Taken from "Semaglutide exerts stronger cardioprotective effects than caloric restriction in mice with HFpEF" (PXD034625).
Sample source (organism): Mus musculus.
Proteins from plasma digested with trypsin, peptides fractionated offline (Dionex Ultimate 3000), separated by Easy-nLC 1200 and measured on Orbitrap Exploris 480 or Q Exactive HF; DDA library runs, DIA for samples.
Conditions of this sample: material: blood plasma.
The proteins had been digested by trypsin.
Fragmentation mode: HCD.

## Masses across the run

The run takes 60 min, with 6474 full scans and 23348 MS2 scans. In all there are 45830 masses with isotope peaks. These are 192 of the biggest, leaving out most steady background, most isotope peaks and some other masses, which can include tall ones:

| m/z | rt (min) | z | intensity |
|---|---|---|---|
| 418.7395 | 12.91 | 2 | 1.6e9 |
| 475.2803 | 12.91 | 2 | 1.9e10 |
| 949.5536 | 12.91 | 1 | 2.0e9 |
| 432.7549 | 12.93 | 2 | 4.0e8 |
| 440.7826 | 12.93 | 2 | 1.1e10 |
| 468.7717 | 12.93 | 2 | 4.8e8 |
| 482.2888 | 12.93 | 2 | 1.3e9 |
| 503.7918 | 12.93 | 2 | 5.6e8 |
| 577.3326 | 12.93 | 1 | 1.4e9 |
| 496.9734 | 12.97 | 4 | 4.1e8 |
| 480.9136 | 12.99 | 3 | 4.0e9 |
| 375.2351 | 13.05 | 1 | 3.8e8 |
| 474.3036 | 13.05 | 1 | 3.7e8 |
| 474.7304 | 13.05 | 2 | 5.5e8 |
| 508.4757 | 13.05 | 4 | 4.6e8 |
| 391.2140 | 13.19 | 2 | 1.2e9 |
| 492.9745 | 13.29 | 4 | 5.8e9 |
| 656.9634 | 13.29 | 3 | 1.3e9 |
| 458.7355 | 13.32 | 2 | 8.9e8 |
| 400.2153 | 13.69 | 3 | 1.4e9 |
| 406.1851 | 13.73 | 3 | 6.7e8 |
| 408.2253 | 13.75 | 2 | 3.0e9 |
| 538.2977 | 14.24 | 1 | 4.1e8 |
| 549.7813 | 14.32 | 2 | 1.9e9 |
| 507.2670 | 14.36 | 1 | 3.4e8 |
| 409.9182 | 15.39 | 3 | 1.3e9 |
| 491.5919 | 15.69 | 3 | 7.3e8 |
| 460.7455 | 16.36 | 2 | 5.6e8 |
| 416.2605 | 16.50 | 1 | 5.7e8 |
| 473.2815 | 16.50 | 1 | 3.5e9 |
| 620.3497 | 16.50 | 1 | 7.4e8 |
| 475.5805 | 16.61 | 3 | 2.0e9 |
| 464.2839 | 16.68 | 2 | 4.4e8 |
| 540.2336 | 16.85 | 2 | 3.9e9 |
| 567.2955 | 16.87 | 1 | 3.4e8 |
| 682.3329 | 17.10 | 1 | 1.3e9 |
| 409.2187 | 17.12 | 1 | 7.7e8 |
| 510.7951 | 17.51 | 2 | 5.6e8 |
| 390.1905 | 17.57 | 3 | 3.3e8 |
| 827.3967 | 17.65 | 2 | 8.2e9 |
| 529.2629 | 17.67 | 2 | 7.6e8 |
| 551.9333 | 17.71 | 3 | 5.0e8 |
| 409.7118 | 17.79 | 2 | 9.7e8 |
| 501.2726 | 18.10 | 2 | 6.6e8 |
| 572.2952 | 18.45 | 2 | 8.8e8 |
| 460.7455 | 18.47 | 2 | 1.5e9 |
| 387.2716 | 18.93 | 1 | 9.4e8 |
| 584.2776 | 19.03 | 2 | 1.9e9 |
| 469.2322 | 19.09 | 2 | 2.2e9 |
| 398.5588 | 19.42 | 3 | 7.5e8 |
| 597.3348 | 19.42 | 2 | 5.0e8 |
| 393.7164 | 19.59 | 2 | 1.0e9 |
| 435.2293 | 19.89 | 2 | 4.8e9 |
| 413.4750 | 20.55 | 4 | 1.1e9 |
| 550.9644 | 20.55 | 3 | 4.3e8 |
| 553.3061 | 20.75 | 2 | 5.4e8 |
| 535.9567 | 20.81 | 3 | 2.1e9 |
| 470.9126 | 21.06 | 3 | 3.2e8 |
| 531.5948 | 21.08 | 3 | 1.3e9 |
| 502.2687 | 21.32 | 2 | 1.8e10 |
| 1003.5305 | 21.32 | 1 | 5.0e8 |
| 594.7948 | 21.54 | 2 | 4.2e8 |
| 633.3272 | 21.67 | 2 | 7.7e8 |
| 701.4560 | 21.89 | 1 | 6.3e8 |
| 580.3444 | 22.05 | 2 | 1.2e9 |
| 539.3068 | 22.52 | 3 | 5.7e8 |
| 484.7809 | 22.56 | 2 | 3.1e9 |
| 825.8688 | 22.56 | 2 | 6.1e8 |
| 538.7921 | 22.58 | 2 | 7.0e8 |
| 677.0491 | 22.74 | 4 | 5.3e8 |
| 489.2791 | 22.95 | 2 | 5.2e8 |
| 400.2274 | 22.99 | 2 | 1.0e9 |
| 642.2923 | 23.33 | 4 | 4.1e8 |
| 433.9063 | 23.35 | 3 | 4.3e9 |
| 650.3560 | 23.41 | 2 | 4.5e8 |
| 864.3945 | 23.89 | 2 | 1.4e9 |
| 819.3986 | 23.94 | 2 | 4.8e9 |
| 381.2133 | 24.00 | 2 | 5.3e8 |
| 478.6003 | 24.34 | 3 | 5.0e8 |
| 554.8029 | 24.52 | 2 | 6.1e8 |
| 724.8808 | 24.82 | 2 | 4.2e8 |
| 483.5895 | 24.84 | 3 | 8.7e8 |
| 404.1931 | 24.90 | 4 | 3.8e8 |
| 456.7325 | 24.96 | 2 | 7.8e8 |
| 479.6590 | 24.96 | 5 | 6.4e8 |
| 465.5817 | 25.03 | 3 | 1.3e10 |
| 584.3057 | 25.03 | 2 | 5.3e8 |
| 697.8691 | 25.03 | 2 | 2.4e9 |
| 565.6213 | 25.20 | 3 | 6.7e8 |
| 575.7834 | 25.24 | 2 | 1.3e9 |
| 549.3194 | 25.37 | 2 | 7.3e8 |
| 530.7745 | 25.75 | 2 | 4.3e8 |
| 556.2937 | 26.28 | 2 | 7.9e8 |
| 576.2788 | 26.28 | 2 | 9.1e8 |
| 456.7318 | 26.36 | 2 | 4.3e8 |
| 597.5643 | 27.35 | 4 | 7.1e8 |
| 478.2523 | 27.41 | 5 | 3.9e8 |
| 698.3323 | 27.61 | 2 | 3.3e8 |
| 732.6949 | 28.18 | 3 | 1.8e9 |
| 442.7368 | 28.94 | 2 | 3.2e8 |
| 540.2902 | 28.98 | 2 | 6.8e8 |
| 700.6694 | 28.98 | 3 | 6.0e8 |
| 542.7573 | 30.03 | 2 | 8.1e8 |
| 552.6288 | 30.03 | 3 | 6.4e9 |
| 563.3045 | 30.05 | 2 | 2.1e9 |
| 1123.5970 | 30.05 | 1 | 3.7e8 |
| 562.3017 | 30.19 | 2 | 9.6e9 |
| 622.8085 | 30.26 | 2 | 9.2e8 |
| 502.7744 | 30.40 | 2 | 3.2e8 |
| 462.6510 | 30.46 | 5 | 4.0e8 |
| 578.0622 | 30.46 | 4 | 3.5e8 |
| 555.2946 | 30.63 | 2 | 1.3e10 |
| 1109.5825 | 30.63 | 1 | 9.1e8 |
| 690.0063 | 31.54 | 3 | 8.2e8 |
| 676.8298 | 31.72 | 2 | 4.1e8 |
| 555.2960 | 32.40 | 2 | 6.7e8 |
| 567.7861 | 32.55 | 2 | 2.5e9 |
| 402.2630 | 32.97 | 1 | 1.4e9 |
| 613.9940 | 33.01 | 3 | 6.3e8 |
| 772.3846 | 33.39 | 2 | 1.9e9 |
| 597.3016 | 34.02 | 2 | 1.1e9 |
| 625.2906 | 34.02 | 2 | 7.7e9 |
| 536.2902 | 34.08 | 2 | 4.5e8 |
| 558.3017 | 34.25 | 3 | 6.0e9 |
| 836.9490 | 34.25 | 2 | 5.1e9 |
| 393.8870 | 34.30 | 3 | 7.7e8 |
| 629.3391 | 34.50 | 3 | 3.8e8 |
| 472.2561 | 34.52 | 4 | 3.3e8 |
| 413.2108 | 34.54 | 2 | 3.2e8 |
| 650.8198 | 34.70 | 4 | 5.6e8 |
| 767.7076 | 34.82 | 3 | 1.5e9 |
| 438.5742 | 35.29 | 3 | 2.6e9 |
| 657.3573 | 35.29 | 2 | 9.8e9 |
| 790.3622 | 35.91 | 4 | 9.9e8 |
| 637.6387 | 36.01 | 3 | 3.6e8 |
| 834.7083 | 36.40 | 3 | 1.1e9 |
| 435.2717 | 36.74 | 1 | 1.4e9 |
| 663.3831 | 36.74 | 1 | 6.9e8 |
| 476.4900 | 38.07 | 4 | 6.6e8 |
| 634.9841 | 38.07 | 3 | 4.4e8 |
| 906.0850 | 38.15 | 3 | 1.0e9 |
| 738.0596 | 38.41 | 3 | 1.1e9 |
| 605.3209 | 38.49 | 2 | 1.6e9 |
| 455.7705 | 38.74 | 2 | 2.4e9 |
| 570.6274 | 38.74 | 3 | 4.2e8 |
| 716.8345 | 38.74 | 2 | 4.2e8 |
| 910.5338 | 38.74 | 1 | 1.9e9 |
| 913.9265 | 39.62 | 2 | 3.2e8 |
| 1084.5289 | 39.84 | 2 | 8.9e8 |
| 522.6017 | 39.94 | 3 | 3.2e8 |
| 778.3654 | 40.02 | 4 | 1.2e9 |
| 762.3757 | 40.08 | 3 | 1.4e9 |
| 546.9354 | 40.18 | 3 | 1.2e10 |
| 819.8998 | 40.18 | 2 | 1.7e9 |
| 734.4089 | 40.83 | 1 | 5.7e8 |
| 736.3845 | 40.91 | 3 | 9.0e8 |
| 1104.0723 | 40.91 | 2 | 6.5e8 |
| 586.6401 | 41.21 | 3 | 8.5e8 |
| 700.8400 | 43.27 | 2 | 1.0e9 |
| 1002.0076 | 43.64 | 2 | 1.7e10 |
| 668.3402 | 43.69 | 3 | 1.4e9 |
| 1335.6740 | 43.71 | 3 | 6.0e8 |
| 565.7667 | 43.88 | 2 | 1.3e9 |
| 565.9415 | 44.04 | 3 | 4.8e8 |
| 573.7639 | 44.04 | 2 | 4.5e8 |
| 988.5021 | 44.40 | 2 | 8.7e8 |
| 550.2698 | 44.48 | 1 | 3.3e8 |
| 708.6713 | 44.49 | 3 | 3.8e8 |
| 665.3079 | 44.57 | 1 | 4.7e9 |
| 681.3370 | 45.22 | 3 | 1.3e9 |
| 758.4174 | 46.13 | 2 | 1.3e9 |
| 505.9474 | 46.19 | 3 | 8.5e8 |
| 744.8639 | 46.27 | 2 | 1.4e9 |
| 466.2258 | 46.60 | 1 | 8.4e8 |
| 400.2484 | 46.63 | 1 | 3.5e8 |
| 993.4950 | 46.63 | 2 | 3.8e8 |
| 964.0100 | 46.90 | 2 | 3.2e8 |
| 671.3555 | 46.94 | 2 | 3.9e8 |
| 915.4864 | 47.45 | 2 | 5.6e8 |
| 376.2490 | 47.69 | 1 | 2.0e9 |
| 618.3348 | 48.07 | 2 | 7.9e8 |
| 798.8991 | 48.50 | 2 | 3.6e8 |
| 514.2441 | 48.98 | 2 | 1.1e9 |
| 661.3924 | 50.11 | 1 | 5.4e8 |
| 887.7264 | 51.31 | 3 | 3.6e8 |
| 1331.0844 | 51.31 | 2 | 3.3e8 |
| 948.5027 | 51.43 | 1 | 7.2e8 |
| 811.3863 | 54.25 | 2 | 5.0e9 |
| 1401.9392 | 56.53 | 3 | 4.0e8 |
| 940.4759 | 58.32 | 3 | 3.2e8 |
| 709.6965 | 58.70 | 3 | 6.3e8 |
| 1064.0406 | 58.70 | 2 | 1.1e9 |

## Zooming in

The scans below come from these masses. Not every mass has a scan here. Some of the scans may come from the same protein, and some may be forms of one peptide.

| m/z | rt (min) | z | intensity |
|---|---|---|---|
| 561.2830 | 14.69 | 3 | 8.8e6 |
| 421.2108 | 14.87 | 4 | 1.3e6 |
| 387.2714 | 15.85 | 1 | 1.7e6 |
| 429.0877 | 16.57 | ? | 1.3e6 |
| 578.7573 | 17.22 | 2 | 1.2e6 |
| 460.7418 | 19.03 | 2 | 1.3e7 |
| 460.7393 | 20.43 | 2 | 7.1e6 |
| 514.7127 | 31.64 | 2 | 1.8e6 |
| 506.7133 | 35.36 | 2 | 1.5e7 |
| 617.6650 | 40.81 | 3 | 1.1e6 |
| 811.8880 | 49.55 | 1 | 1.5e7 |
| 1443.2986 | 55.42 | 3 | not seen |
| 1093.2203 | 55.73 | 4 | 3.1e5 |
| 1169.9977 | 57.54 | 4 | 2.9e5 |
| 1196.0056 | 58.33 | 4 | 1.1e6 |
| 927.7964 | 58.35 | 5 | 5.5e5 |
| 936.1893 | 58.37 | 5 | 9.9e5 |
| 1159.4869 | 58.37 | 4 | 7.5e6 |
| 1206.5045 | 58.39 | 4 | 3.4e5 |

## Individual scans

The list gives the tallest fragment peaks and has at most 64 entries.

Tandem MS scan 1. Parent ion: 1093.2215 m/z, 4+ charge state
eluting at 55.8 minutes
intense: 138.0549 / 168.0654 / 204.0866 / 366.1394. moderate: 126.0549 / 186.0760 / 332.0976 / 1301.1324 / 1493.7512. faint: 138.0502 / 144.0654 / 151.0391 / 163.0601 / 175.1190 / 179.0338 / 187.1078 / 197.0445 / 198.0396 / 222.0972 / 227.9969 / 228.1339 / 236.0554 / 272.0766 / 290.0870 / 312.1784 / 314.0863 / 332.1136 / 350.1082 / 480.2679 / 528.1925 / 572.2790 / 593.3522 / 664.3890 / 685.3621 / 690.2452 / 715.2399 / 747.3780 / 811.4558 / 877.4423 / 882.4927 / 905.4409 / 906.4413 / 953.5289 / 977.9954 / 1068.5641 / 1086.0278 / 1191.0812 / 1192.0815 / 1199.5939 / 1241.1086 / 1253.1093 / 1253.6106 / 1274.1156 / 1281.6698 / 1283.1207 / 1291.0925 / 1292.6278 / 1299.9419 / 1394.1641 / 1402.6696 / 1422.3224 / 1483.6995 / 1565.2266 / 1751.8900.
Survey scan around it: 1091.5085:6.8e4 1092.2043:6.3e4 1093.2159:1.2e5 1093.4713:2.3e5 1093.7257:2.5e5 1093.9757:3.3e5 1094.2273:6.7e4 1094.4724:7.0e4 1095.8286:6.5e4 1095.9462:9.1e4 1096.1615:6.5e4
Best candidate: NISEGFSGIPDNVDAAFALPAHR, glycosylated (about 1972 Da of glycan, composition uncertain) [90%]
Source protein: Vitronectin (Vtn, P29788)
Labelled peaks: ox HexNAc fragment (138.05) | ox HexNAc fragment (144.07) | ox HexNAc-2H2O (168.07) | y1 (175.12) | ox HexNAc-H2O (186.08) | ox HexNAc (204.09) | b2 (228.13) | y2 (312.18) | ox HexHexNAc (366.14) | y4 (480.27) | ox Hex2HexNAc (528.19) | y5 (593.35) | y6 (664.39) | y14++ (747.38) | y7 (811.46) | a9 (877.44) | y8 (882.49) | b9 (905.44) | y9 (953.53) | y19++ (978.00) | y10 (1068.56) | y21++ (1086.03) | Y0++ (1199.59) | y12 (1281.67) | Y1++ (1301.13) | Y2++ (1402.67) | Y3++ (1483.70) | y14 (1493.75)

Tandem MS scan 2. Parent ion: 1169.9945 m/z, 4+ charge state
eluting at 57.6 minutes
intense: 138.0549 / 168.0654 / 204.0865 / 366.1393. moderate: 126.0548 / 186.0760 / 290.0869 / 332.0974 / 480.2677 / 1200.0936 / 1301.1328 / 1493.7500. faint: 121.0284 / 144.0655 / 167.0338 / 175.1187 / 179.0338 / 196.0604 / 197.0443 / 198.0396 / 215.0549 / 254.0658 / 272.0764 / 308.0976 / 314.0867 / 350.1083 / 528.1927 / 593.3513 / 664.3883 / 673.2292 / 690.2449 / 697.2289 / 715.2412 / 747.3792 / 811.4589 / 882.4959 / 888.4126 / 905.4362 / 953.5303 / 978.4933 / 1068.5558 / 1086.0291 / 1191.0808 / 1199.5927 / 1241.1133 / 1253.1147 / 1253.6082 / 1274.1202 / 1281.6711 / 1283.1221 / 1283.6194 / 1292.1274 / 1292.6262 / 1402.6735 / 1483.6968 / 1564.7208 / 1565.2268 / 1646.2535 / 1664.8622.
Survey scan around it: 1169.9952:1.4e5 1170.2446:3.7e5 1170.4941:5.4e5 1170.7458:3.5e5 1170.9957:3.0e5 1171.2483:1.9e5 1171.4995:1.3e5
Best candidate: N(HexNAc5Hex4NeuGc2)ISEGFSGIPDNVDAAFALPAHR at M+1 [90%]
Source protein: Vitronectin (Vtn, P29788)
Labelled peaks: ox HexNAc fragment (138.05) | ox HexNAc fragment (144.07) | ox HexNAc-2H2O (168.07) | y1 (175.12) | ox HexNAc-H2O (186.08) | ox HexNAc (204.09) | ox NeuGc-H2O (290.09) | ox NeuGc (308.10) | ox HexHexNAc (366.14) | y4 (480.27) | ox Hex2HexNAc (528.19) | y5 (593.35) | y6 (664.39) | y14++ (747.38) | y7 (811.46) | y8 (882.50) | b9-NH3 (888.41) | b9 (905.44) | y9 (953.53) | y10 (1068.56) | y21++ (1086.03) | Y0++ (1199.59) | Y0++ isotope (1200.09) | y12 (1281.67) | Y1++ (1301.13) | Y2++ (1402.67) | Y3++ (1483.70) | y14 (1493.75) | Y4++ (1564.72) | Y4++ isotope (1565.23)

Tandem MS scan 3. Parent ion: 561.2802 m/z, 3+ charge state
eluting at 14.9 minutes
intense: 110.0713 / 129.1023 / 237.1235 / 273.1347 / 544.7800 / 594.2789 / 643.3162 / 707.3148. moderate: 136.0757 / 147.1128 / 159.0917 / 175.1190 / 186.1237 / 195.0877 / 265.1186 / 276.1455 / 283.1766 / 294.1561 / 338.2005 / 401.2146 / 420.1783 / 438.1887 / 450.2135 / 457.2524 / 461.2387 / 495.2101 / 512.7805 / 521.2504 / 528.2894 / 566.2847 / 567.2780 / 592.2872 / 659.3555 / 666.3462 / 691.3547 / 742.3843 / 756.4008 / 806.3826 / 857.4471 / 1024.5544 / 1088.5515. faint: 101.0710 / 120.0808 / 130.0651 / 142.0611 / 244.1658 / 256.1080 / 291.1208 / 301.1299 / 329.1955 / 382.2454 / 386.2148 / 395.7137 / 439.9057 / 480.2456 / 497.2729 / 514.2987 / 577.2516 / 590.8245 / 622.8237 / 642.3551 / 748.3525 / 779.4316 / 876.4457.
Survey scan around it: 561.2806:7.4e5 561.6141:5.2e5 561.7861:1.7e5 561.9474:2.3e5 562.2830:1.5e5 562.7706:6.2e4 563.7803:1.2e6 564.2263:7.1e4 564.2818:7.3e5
Best candidate: NWHGVPGKVDAAM(ox)AGR [99%]
Source protein: Vitronectin (Vtn, P29788)
Labelled peaks: imm H (110.07) | imm W (159.09) | y1 (175.12) | a2 (273.13) | int PGK (283.18) | int HGV (294.16) | b2 (301.13) | int VPGK (382.25) | y4-CH4SO (386.21) | b3-H2O (420.18) | b3 (438.19) | y4 (450.21) | y5-CH4SO (457.25) | y14+++ (461.24) | b4 (495.21) | int PGKVD (497.27) | y11-CH4SO++ (512.78) | y5 (521.25) | y6-CH4SO (528.29) | y11++ (544.78) | a5 (566.28) | b5-NH3 (577.25) | y13-CH4SO++ (590.82) | y6 (592.29) | b5 (594.28) | y13++ (622.82) | y7-CH4SO (643.32) | y14-CH4SO++ (659.36) | y14++ (691.35) | y7 (707.31) | y8-CH4SO (742.38) | b7 (748.35) | y8 (806.38) | b8 (876.45) | y11-CH4SO (1024.55) | y11 (1088.55)

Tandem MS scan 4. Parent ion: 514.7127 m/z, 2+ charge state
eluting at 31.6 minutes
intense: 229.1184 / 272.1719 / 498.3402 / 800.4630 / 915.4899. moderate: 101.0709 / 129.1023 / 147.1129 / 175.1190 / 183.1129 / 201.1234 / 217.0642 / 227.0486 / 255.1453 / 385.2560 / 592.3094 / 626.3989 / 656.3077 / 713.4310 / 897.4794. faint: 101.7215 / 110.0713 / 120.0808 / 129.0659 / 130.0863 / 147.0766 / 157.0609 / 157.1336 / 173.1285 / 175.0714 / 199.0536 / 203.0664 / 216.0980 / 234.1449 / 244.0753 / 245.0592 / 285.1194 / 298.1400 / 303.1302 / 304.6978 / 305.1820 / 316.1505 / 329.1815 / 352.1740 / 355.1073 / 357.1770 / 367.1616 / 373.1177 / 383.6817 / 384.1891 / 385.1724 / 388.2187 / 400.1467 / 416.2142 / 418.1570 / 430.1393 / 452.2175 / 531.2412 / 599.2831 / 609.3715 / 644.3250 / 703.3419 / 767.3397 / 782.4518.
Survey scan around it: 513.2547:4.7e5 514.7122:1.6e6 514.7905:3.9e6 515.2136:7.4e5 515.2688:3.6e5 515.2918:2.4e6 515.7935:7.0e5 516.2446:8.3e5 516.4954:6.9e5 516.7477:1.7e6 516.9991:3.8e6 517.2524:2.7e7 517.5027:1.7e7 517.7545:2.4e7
Best candidate: C(cam)TQ(-nh3)GFM(ox)ASK [30%]; else something else [70%]
Source protein: Vitronectin (Vtn, P29788), if the peptide is right
Labelled peaks: imm F (120.08) | y1-H2O (129.10) | y1-NH3 (130.09) | y1 (147.11) | y2 (234.14) | b2-H2O (244.08) | y3 (305.18) | b3-H2O (355.11) | b3 (373.12) | y4-CH4SO (388.22) | b4 (430.14) | y4 (452.22) | y6-CH4SO (592.31) | y5 (599.28) | y6 (656.31) | y7-CH4SO (703.34) | y7 (767.34)

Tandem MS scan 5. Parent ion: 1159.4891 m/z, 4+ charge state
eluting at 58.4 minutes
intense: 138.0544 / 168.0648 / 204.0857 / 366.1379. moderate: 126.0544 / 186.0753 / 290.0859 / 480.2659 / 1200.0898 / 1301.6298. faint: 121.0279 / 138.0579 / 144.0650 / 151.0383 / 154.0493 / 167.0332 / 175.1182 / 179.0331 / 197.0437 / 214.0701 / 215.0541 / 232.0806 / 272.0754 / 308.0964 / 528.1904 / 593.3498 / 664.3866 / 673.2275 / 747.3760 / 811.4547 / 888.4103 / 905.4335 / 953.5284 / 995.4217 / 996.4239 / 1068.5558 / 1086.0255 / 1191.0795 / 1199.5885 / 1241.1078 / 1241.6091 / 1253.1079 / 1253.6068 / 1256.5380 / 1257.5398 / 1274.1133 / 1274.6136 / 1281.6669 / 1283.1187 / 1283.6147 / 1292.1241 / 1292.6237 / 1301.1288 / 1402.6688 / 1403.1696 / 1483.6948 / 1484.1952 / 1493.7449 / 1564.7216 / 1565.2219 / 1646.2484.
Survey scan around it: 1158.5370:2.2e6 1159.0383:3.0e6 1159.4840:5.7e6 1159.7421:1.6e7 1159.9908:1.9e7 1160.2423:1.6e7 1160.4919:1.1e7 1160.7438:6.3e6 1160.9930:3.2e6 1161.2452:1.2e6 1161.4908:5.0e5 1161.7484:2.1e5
Best candidate: N(HexNAc4Hex5NeuGc2)ISEGFSGIPDNVDAAFALPAHR [90%]
Source protein: Vitronectin (Vtn, P29788)
Labelled peaks: ox HexNAc fragment (138.05) | ox HexNAc fragment (144.07) | ox HexNAc-2H2O (168.06) | y1 (175.12) | ox HexNAc-H2O (186.08) | ox HexNAc (204.09) | ox NeuGc-H2O (290.09) | ox NeuGc (308.10) | ox HexHexNAc (366.14) | y4 (480.27) | ox Hex2HexNAc (528.19) | y5 (593.35) | y6 (664.39) | y14++ (747.38) | y7 (811.45) | b9-NH3 (888.41) | b9 (905.43) | y9 (953.53) | y10 (1068.56) | y21++ (1086.03) | Y0++ (1199.59) | Y0++ isotope (1200.09) | y12 (1281.67) | Y1++ (1301.13) | Y1++ isotope (1301.63) | Y2++ (1402.67) | Y2++ isotope (1403.17) | Y3++ (1483.69) | Y3++ isotope (1484.20) | y14 (1493.74) | Y4++ (1564.72) | Y4++ isotope (1565.22)

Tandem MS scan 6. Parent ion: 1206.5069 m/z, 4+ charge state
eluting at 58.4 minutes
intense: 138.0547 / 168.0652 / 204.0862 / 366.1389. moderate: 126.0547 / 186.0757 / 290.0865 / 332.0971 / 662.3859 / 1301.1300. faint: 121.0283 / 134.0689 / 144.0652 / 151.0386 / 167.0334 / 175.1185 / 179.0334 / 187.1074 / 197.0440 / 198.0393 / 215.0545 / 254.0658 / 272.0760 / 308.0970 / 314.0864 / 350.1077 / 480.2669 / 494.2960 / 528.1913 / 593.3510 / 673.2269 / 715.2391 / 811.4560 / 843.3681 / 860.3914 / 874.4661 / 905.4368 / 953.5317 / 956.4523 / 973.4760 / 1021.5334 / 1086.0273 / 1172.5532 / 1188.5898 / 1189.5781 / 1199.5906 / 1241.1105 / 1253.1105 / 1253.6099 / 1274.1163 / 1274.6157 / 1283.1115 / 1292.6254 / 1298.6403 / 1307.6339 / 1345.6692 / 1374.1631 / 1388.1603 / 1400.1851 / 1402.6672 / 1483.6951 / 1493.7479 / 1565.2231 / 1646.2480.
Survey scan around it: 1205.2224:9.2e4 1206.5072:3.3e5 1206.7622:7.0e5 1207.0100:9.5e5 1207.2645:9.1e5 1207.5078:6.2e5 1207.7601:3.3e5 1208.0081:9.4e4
Best candidate: N(HexNAc5Hex4Fuc1NeuGc2)ISEGFSGIPDNVDAAFALPAHR at M+1 [90%]
Source protein: Vitronectin (Vtn, P29788)
Labelled peaks: ox HexNAc fragment (138.05) | ox HexNAc fragment (144.07) | ox HexNAc-2H2O (168.07) | y1 (175.12) | ox HexNAc-H2O (186.08) | ox HexNAc (204.09) | ox NeuGc-H2O (290.09) | ox NeuGc (308.10) | ox HexHexNAc (366.14) | y4 (480.27) | ox Hex2HexNAc (528.19) | y5 (593.35) | y7 (811.46) | b9 (905.44) | y9 (953.53) | y21++ (1086.03) | Y0++ (1199.59) | Y1++ (1301.13) | Y1+Fuc++ (1374.16) | Y2++ (1402.67) | Y3++ (1483.70) | y14 (1493.75)

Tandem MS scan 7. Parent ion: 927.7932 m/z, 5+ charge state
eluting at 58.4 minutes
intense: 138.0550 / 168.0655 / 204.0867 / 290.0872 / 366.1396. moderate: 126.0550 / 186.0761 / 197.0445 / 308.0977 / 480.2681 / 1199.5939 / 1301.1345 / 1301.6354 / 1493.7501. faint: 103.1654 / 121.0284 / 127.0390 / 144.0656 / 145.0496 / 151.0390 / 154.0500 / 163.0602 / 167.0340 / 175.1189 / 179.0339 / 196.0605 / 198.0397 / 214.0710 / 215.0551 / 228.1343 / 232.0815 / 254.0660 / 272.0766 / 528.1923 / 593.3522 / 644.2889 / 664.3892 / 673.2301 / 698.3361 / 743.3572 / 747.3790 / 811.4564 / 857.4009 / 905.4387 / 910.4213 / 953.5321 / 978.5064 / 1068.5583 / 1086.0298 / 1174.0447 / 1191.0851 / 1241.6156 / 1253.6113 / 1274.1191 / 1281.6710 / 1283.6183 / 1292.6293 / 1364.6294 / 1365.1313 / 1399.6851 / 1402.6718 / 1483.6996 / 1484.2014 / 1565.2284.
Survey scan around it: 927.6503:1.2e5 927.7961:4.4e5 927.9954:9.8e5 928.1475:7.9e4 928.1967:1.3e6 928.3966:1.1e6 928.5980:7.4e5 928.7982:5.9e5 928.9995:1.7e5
Best candidate: N(HexNAc4Hex5NeuGc2)ISEGFSGIPDNVDAAFALPAHR [90%]
Source protein: Vitronectin (Vtn, P29788)
Labelled peaks: ox HexNAc fragment (138.06) | ox HexNAc fragment (144.07) | ox HexNAc-2H2O (168.07) | y1 (175.12) | ox HexNAc-H2O (186.08) | ox HexNAc (204.09) | b2 (228.13) | ox NeuGc-H2O (290.09) | ox NeuGc (308.10) | ox HexHexNAc (366.14) | y4 (480.27) | ox Hex2HexNAc (528.19) | y5 (593.35) | y6 (664.39) | y14++ (747.38) | y7 (811.46) | b9 (905.44) | y9 (953.53) | y10 (1068.56) | y21++ (1086.03) | Y0++ (1199.59) | y12 (1281.67) | Y1++ (1301.13) | Y1++ isotope (1301.64) | Y2++ (1402.67) | Y3++ (1483.70) | Y3++ isotope (1484.20) | y14 (1493.75)

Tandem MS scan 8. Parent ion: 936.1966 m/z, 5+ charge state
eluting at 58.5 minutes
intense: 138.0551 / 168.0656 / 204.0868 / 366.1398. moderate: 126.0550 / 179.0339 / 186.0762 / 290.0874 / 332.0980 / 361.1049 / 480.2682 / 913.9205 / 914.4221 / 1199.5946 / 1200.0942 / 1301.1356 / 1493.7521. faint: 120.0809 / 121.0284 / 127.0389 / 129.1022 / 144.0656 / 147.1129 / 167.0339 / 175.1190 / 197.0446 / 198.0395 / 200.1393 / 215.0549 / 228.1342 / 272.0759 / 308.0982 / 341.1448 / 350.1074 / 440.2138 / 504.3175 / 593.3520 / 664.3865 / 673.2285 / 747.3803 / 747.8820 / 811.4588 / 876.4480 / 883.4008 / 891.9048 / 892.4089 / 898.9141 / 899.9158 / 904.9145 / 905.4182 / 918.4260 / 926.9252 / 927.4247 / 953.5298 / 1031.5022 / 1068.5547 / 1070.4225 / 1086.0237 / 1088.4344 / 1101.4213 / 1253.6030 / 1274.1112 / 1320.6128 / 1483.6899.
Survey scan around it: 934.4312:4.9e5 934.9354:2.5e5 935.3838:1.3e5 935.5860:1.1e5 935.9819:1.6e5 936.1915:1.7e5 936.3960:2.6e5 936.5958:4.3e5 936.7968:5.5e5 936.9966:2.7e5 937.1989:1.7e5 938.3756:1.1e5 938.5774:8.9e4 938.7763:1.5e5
Best candidate: N(HexNAc5Hex4NeuGc2)ISEGFSGIPDNVDAAFALPAHR at M+1 [90%]
Source protein: Vitronectin (Vtn, P29788)
Labelled peaks: imm F (120.08) | ox HexNAc fragment (138.06) | ox HexNAc fragment (144.07) | ox HexNAc-2H2O (168.07) | y1 (175.12) | ox HexNAc-H2O (186.08) | a2 (200.14) | ox HexNAc (204.09) | b2 (228.13) | ox NeuGc-H2O (290.09) | ox NeuGc (308.10) | ox HexHexNAc (366.14) | int IPDN (440.21) | y4 (480.27) | y5 (593.35) | y6 (664.39) | y14++ (747.38) | y14++ isotope (747.88) | y7 (811.46) | y9 (953.53) | y10 (1068.55) | y21++ (1086.02) | Y0++ (1199.59) | Y0++ isotope (1200.09) | Y1++ (1301.14) | Y3++ (1483.69) | y14 (1493.75)

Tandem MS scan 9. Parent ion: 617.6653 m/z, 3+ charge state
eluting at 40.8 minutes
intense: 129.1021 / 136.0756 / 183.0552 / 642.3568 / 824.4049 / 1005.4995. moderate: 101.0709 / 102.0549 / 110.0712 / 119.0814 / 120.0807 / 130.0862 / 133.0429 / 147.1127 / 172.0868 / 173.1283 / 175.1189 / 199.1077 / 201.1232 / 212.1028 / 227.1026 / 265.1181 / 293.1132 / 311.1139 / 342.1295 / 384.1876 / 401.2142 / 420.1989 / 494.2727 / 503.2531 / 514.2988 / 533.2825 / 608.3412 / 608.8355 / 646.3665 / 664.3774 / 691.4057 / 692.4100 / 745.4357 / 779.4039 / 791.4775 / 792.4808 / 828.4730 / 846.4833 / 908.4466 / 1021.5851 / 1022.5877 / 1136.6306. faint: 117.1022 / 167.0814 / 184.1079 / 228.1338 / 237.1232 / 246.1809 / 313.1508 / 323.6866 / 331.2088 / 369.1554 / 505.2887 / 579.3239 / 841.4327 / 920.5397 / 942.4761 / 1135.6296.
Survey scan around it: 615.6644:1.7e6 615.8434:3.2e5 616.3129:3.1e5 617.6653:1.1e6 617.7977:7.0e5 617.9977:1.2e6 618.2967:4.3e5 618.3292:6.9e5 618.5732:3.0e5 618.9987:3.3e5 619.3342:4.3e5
Best candidate: (+26)-QGAHIIVTPEDGIYGVR [90%]
Source protein: Pantetheinase (Vnn1, Q9Z0K8)
Labelled peaks: imm Q (101.07) | imm E (102.05) | imm H (110.07) | imm Y (136.08) | y1 (175.12) | a2 (184.11) | b2 (212.10) | b6++ (323.69) | y3 (331.21) | int PED (342.13) | b4 (420.20) | y4 (494.27) | y9++ (503.25) | a5 (505.29) | b5 (533.28) | b6 (646.37) | y6 (664.38) | b7 (745.44) | y7 (779.40) | b8-H2O (828.47) | b8 (846.48) | y8 (908.45) | y9 (1005.50)

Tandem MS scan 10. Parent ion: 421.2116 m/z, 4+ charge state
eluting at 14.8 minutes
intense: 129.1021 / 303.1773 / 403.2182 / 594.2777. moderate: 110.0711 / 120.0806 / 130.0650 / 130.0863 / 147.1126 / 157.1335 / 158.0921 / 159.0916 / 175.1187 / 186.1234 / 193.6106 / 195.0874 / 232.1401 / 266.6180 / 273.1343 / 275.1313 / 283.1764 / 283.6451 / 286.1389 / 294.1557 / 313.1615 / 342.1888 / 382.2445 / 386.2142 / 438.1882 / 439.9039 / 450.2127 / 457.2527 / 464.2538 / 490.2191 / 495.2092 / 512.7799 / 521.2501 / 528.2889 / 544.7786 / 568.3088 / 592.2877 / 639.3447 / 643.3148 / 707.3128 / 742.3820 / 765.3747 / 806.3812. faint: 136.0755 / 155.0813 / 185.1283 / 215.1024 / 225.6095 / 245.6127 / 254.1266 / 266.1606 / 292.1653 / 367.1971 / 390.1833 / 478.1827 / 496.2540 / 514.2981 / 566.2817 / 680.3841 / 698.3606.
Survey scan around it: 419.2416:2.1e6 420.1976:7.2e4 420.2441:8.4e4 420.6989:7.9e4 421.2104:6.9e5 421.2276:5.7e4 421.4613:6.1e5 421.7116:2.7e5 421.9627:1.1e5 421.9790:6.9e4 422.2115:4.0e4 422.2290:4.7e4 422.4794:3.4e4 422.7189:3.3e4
Same neutral mass as scan 3, in a different charge state and at about the same time. The peaks in common include that scan's b5, y1, y4, y5, y6, y7, y8 and y11++.
Best candidate: NWHGVPGKVDAAM(ox)AGR [99%]
Source protein: Vitronectin (Vtn, P29788)
Labelled peaks: imm H (110.07) | y1-NH3 (158.09) | imm W (159.09) | y1 (175.12) | y4-CH4SO++ (193.61) | y4++ (225.61) | y2 (232.14) | a2 (273.13) | int PGK (283.18) | int VDA (286.14) | int HGV (294.16) | y3 (303.18) | int VPGK (382.24) | y4-CH4SO (386.21) | b3 (438.19) | y4 (450.21) | y5-CH4SO (457.25) | y10-CH4SO++ (464.25) | b4-NH3 (478.18) | b4 (495.21) | y10++ (496.25) | y11-CH4SO++ (512.78) | y5 (521.25) | y6-CH4SO (528.29) | y11++ (544.78) | a5 (566.28) | int PGKVDA (568.31) | y6 (592.29) | b5 (594.28) | y7-CH4SO (643.31) | y7 (707.31) | y8-CH4SO (742.38) | y8 (806.38)

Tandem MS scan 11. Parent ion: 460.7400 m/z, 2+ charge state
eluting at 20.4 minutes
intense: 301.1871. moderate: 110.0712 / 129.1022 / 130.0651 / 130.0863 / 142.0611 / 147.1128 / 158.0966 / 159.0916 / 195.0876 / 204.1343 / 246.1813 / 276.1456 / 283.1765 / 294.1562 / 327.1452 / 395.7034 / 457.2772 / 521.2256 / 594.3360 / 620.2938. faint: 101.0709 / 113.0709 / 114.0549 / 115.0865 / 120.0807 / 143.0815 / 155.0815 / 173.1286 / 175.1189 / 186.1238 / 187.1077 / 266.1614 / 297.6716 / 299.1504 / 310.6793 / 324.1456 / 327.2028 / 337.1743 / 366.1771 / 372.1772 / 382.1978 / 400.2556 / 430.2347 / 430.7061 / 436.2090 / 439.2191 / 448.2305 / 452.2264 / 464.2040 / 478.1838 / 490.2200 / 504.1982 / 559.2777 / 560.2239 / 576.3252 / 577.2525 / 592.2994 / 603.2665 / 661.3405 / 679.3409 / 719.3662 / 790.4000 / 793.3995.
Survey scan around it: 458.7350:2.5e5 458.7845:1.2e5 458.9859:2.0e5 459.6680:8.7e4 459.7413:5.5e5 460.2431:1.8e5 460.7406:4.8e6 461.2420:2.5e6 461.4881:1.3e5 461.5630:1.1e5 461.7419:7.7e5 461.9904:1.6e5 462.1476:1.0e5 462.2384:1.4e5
Best candidate: (+26)-NWHGVPGK [90%]
Source protein: Vitronectin (Vtn, P29788) (or a close relative)
Labelled peaks: imm H (110.07) | a1 (113.07) | y1-H2O (129.10) | y1-NH3 (130.09) | y1 (147.11) | int PG (155.08) | imm W (159.09) | y2-H2O (186.12) | y2-NH3 (187.11) | int HG (195.09) | y2 (204.13) | y3-H2O (283.18) | int HGV (294.16) | y6++ (297.67) | a2 (299.15) | y3 (301.19) | int WH (324.15) | b2 (327.15) | y7-NH3++ (382.20) | y4 (400.26) | a3 (436.21) | parent-NH3++ (452.23) | y5 (457.28) | b3 (464.20) | b4-NH3 (504.20) | b4 (521.23) | a5 (592.30) | y6 (594.34) | b5-NH3 (603.27) | b5 (620.29)

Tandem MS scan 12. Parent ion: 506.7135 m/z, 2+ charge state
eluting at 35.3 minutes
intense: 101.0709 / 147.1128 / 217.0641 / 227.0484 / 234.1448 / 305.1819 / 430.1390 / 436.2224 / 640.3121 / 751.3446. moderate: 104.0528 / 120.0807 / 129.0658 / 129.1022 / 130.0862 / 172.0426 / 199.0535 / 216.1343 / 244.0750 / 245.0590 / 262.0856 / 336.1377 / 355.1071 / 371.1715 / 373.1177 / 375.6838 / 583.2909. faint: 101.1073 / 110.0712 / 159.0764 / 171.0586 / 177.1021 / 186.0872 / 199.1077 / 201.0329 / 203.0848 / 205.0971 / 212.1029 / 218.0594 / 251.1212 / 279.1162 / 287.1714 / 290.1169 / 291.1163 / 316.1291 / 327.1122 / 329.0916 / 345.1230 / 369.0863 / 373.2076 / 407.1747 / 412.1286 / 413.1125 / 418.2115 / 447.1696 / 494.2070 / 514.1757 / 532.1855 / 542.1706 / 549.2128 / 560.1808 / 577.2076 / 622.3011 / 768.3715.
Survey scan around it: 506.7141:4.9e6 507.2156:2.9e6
Best candidate: C(pyrocam)TQGFMASK [75%]; else something else [25%]
Source protein: Vitronectin (Vtn, P29788), if the peptide is right
Labelled peaks: imm Q (101.07) | imm K (101.11) | imm M (104.05) | imm F (120.08) | y1-H2O (129.10) | y1-NH3 (130.09) | y1 (147.11) | int AS (159.08) | int GF-CO (177.10) | int QG (186.09) | int MA (203.08) | int GF (205.10) | y2-H2O (216.13) | a2 (217.06) | b2-H2O (227.05) | y2 (234.14) | b2 (245.06) | int FM-CO (251.12) | int FM (279.12) | y3-H2O (287.17) | int MAS (290.12) | y3 (305.18) | int GFM (336.14) | a3 (345.12) | b3-H2O (355.11) | b3 (373.12) | y7-H2O++ (375.68) | int GFMA (407.17) | b4-H2O (412.13) | b4-NH3 (413.11) | y4-H2O (418.21) | b4 (430.14) | y4 (436.22) | a5 (549.21) | b5-NH3 (560.18) | b5 (577.21) | y5 (583.29) | y6-H2O (622.30) | y6 (640.31) | y7-NH3 (751.34) | y7 (768.37)

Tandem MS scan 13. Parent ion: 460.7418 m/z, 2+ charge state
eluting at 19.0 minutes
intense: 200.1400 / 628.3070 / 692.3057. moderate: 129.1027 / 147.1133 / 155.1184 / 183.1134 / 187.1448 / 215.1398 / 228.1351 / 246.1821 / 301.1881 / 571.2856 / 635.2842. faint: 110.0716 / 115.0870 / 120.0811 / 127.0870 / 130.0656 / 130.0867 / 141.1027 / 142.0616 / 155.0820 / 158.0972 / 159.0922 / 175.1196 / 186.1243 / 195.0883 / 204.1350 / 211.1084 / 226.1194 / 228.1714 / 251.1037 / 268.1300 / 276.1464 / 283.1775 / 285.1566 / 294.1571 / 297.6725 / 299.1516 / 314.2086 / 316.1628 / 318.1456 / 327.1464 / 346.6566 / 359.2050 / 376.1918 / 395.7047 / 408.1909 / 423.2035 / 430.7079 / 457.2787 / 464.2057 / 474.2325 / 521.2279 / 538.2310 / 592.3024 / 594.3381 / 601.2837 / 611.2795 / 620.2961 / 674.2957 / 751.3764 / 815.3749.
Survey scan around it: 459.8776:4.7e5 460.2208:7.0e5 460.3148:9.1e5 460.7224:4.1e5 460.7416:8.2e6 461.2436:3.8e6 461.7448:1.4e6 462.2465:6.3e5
The same precursor as scan 11. Recurring here: scan 11's b4, b5, y1, y2, y3, y5, y6 and y6++.
Best candidate: (+26)-NWHGVPGK [85%]; else something else [15%]
Source protein: Vitronectin (Vtn, P29788) (or a close relative)
Labelled peaks: imm H (110.07) | y1-H2O (129.10) | y1-NH3 (130.09) | y1 (147.11) | imm W (159.09) | y2-H2O (186.12) | y2 (204.14) | y3-H2O (283.18) | y6++ (297.67) | a2 (299.15) | y3 (301.19) | b2 (327.15) | y5 (457.28) | b3 (464.21) | b4 (521.23) | a5 (592.30) | y6 (594.34) | b5 (620.30)

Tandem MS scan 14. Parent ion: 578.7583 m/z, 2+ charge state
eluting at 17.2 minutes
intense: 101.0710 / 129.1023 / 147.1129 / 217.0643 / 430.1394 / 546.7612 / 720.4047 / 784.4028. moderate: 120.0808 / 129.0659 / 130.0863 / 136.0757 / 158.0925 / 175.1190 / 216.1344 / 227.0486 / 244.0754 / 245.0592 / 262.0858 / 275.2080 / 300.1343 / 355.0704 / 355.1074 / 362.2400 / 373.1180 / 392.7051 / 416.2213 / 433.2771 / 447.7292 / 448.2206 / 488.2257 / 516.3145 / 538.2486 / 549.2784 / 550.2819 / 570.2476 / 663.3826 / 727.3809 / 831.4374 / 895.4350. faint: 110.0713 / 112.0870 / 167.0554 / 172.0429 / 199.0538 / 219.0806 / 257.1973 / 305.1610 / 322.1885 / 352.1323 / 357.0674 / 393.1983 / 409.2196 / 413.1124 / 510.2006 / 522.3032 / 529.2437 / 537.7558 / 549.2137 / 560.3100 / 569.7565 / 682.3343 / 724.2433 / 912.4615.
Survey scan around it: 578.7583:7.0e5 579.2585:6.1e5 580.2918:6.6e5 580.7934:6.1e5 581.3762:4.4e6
Best candidate: C(pyrocam)TQGFM(ox)ASKK [75%]; else something else [25%]
Source protein: Vitronectin (Vtn, P29788), if the peptide is right
Labelled peaks: imm Q (101.07) | imm F (120.08) | y1-H2O (129.10) | y1-NH3 (130.09) | y1 (147.11) | int SK (216.13) | a2 (217.06) | int M(ox)A (219.08) | b2-H2O (227.05) | b2 (245.06) | y2-H2O (257.20) | y2 (275.21) | int GFM(ox) (352.13) | b3-H2O (355.11) | y3 (362.24) | b3 (373.12) | y7++ (392.71) | b4-NH3 (413.11) | b4 (430.14) | y4 (433.28) | y8-H2O++ (447.73) | y8-NH3++ (448.22) | y5-CH4SO (516.31) | parent-CH4SO++ (546.76) | parent-H2O++ (569.76) | parent-NH3++ (570.25) | y6-CH4SO (663.38) | y7-CH4SO (720.40) | b6 (724.24) | y6 (727.38) | y7 (784.40) | y8-NH3 (895.44) | y8 (912.46)

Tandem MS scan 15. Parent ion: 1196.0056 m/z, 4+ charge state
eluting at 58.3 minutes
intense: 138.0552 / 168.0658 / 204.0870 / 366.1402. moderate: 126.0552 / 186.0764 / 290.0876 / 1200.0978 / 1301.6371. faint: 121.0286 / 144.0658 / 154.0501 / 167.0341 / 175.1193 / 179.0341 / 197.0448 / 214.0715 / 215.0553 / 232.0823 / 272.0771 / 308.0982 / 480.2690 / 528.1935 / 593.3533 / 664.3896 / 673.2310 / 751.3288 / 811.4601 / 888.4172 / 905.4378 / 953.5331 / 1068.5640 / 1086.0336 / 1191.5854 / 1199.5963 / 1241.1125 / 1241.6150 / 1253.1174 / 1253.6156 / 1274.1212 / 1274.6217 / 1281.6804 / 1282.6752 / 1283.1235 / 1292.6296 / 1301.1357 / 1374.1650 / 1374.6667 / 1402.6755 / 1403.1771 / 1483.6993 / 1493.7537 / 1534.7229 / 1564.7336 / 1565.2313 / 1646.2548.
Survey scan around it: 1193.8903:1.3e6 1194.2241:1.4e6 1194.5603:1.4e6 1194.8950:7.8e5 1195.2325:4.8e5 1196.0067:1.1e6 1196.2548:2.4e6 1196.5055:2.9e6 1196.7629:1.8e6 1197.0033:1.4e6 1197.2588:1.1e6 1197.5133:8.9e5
Best candidate: N(HexNAc4Hex5Fuc1NeuGc2)ISEGFSGIPDNVDAAFALPAHR [90%]
Source protein: Vitronectin (Vtn, P29788)
Labelled peaks: ox HexNAc fragment (138.06) | ox HexNAc fragment (144.07) | ox HexNAc-2H2O (168.07) | y1 (175.12) | ox HexNAc-H2O (186.08) | ox HexNAc (204.09) | ox NeuGc-H2O (290.09) | ox NeuGc (308.10) | ox HexHexNAc (366.14) | y4 (480.27) | ox Hex2HexNAc (528.19) | y5 (593.35) | y6 (664.39) | y7 (811.46) | b9-NH3 (888.42) | b9 (905.44) | y9 (953.53) | y10 (1068.56) | y21++ (1086.03) | Y0++ (1199.60) | Y0++ isotope (1200.10) | y12 (1281.68) | y12 isotope (1282.68) | Y1++ (1301.14) | Y1++ isotope (1301.64) | Y1+Fuc++ (1374.17) | Y1+Fuc++ isotope (1374.67) | Y2++ (1402.68) | Y2++ isotope (1403.18) | Y3++ (1483.70) | y14 (1493.75) | Y4++ (1564.73) | Y4++ isotope (1565.23)

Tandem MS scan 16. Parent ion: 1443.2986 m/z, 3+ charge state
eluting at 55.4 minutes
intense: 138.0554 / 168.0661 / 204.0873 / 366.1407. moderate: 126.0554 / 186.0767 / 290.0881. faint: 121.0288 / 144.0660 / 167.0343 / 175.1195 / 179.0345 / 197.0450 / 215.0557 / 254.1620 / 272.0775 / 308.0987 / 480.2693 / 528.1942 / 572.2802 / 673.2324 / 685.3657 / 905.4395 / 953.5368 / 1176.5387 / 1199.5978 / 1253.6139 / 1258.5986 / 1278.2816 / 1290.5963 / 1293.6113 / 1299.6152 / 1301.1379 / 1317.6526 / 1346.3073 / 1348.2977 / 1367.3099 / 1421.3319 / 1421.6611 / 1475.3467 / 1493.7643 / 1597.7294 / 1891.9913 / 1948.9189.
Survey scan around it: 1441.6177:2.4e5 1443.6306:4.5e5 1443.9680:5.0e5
Best candidate: not identified

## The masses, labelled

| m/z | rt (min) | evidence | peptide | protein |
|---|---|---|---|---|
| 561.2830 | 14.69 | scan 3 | NWHGVPGKVDAAM(ox)AGR | Vtn |
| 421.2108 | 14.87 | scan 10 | NWHGVPGKVDAAM(ox)AGR | Vtn |
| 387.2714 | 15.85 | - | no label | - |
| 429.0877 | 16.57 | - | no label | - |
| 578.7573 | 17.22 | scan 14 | C(pyrocam)TQGFM(ox)ASKK (uncertain) | Vtn, if the peptide is right |
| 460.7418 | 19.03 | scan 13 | (+26)-NWHGVPGK | Vtn (or a close relative) |
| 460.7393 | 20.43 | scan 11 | (+26)-NWHGVPGK | Vtn (or a close relative) |
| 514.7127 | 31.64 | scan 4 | C(cam)TQ(-nh3)GFM(ox)ASK (only a guess) | Vtn, if the peptide is right |
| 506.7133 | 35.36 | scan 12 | C(pyrocam)TQGFMASK (uncertain) | Vtn, if the peptide is right |
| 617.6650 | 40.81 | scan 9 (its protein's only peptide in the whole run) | (+26)-QGAHIIVTPEDGIYGVR | Vnn1 (rests on one peptide) |
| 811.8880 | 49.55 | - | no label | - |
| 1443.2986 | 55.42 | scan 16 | no label | - |
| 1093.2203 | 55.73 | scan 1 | NISEGFSGIPDNVDAAFALPAHR carrying about 1972 Da of N-glycan of unsettled composition | Vtn |
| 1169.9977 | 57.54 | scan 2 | N(HexNAc5Hex4NeuGc2)ISEGFSGIPDNVDAAFALPAHR at M+1 | Vtn |
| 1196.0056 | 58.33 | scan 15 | N(HexNAc4Hex5Fuc1NeuGc2)ISEGFSGIPDNVDAAFALPAHR | Vtn |
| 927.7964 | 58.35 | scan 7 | N(HexNAc4Hex5NeuGc2)ISEGFSGIPDNVDAAFALPAHR | Vtn |
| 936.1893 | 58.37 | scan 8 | N(HexNAc5Hex4NeuGc2)ISEGFSGIPDNVDAAFALPAHR at M+1 | Vtn |
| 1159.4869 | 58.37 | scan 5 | N(HexNAc4Hex5NeuGc2)ISEGFSGIPDNVDAAFALPAHR | Vtn |
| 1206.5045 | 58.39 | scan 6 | N(HexNAc5Hex4Fuc1NeuGc2)ISEGFSGIPDNVDAAFALPAHR at M+1 | Vtn |

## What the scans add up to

- Scans 1, 2, 3, 5, 6, 7, 8, 10, 11, 13 and 15: 3 peptides of Vitronectin (Vtn, P29788). These scans cover residues 241-263 and 337-352 of its 478 residues. 1 of the peptides could also come from a close relative. Scans 4, 12 and 14 may belong here too.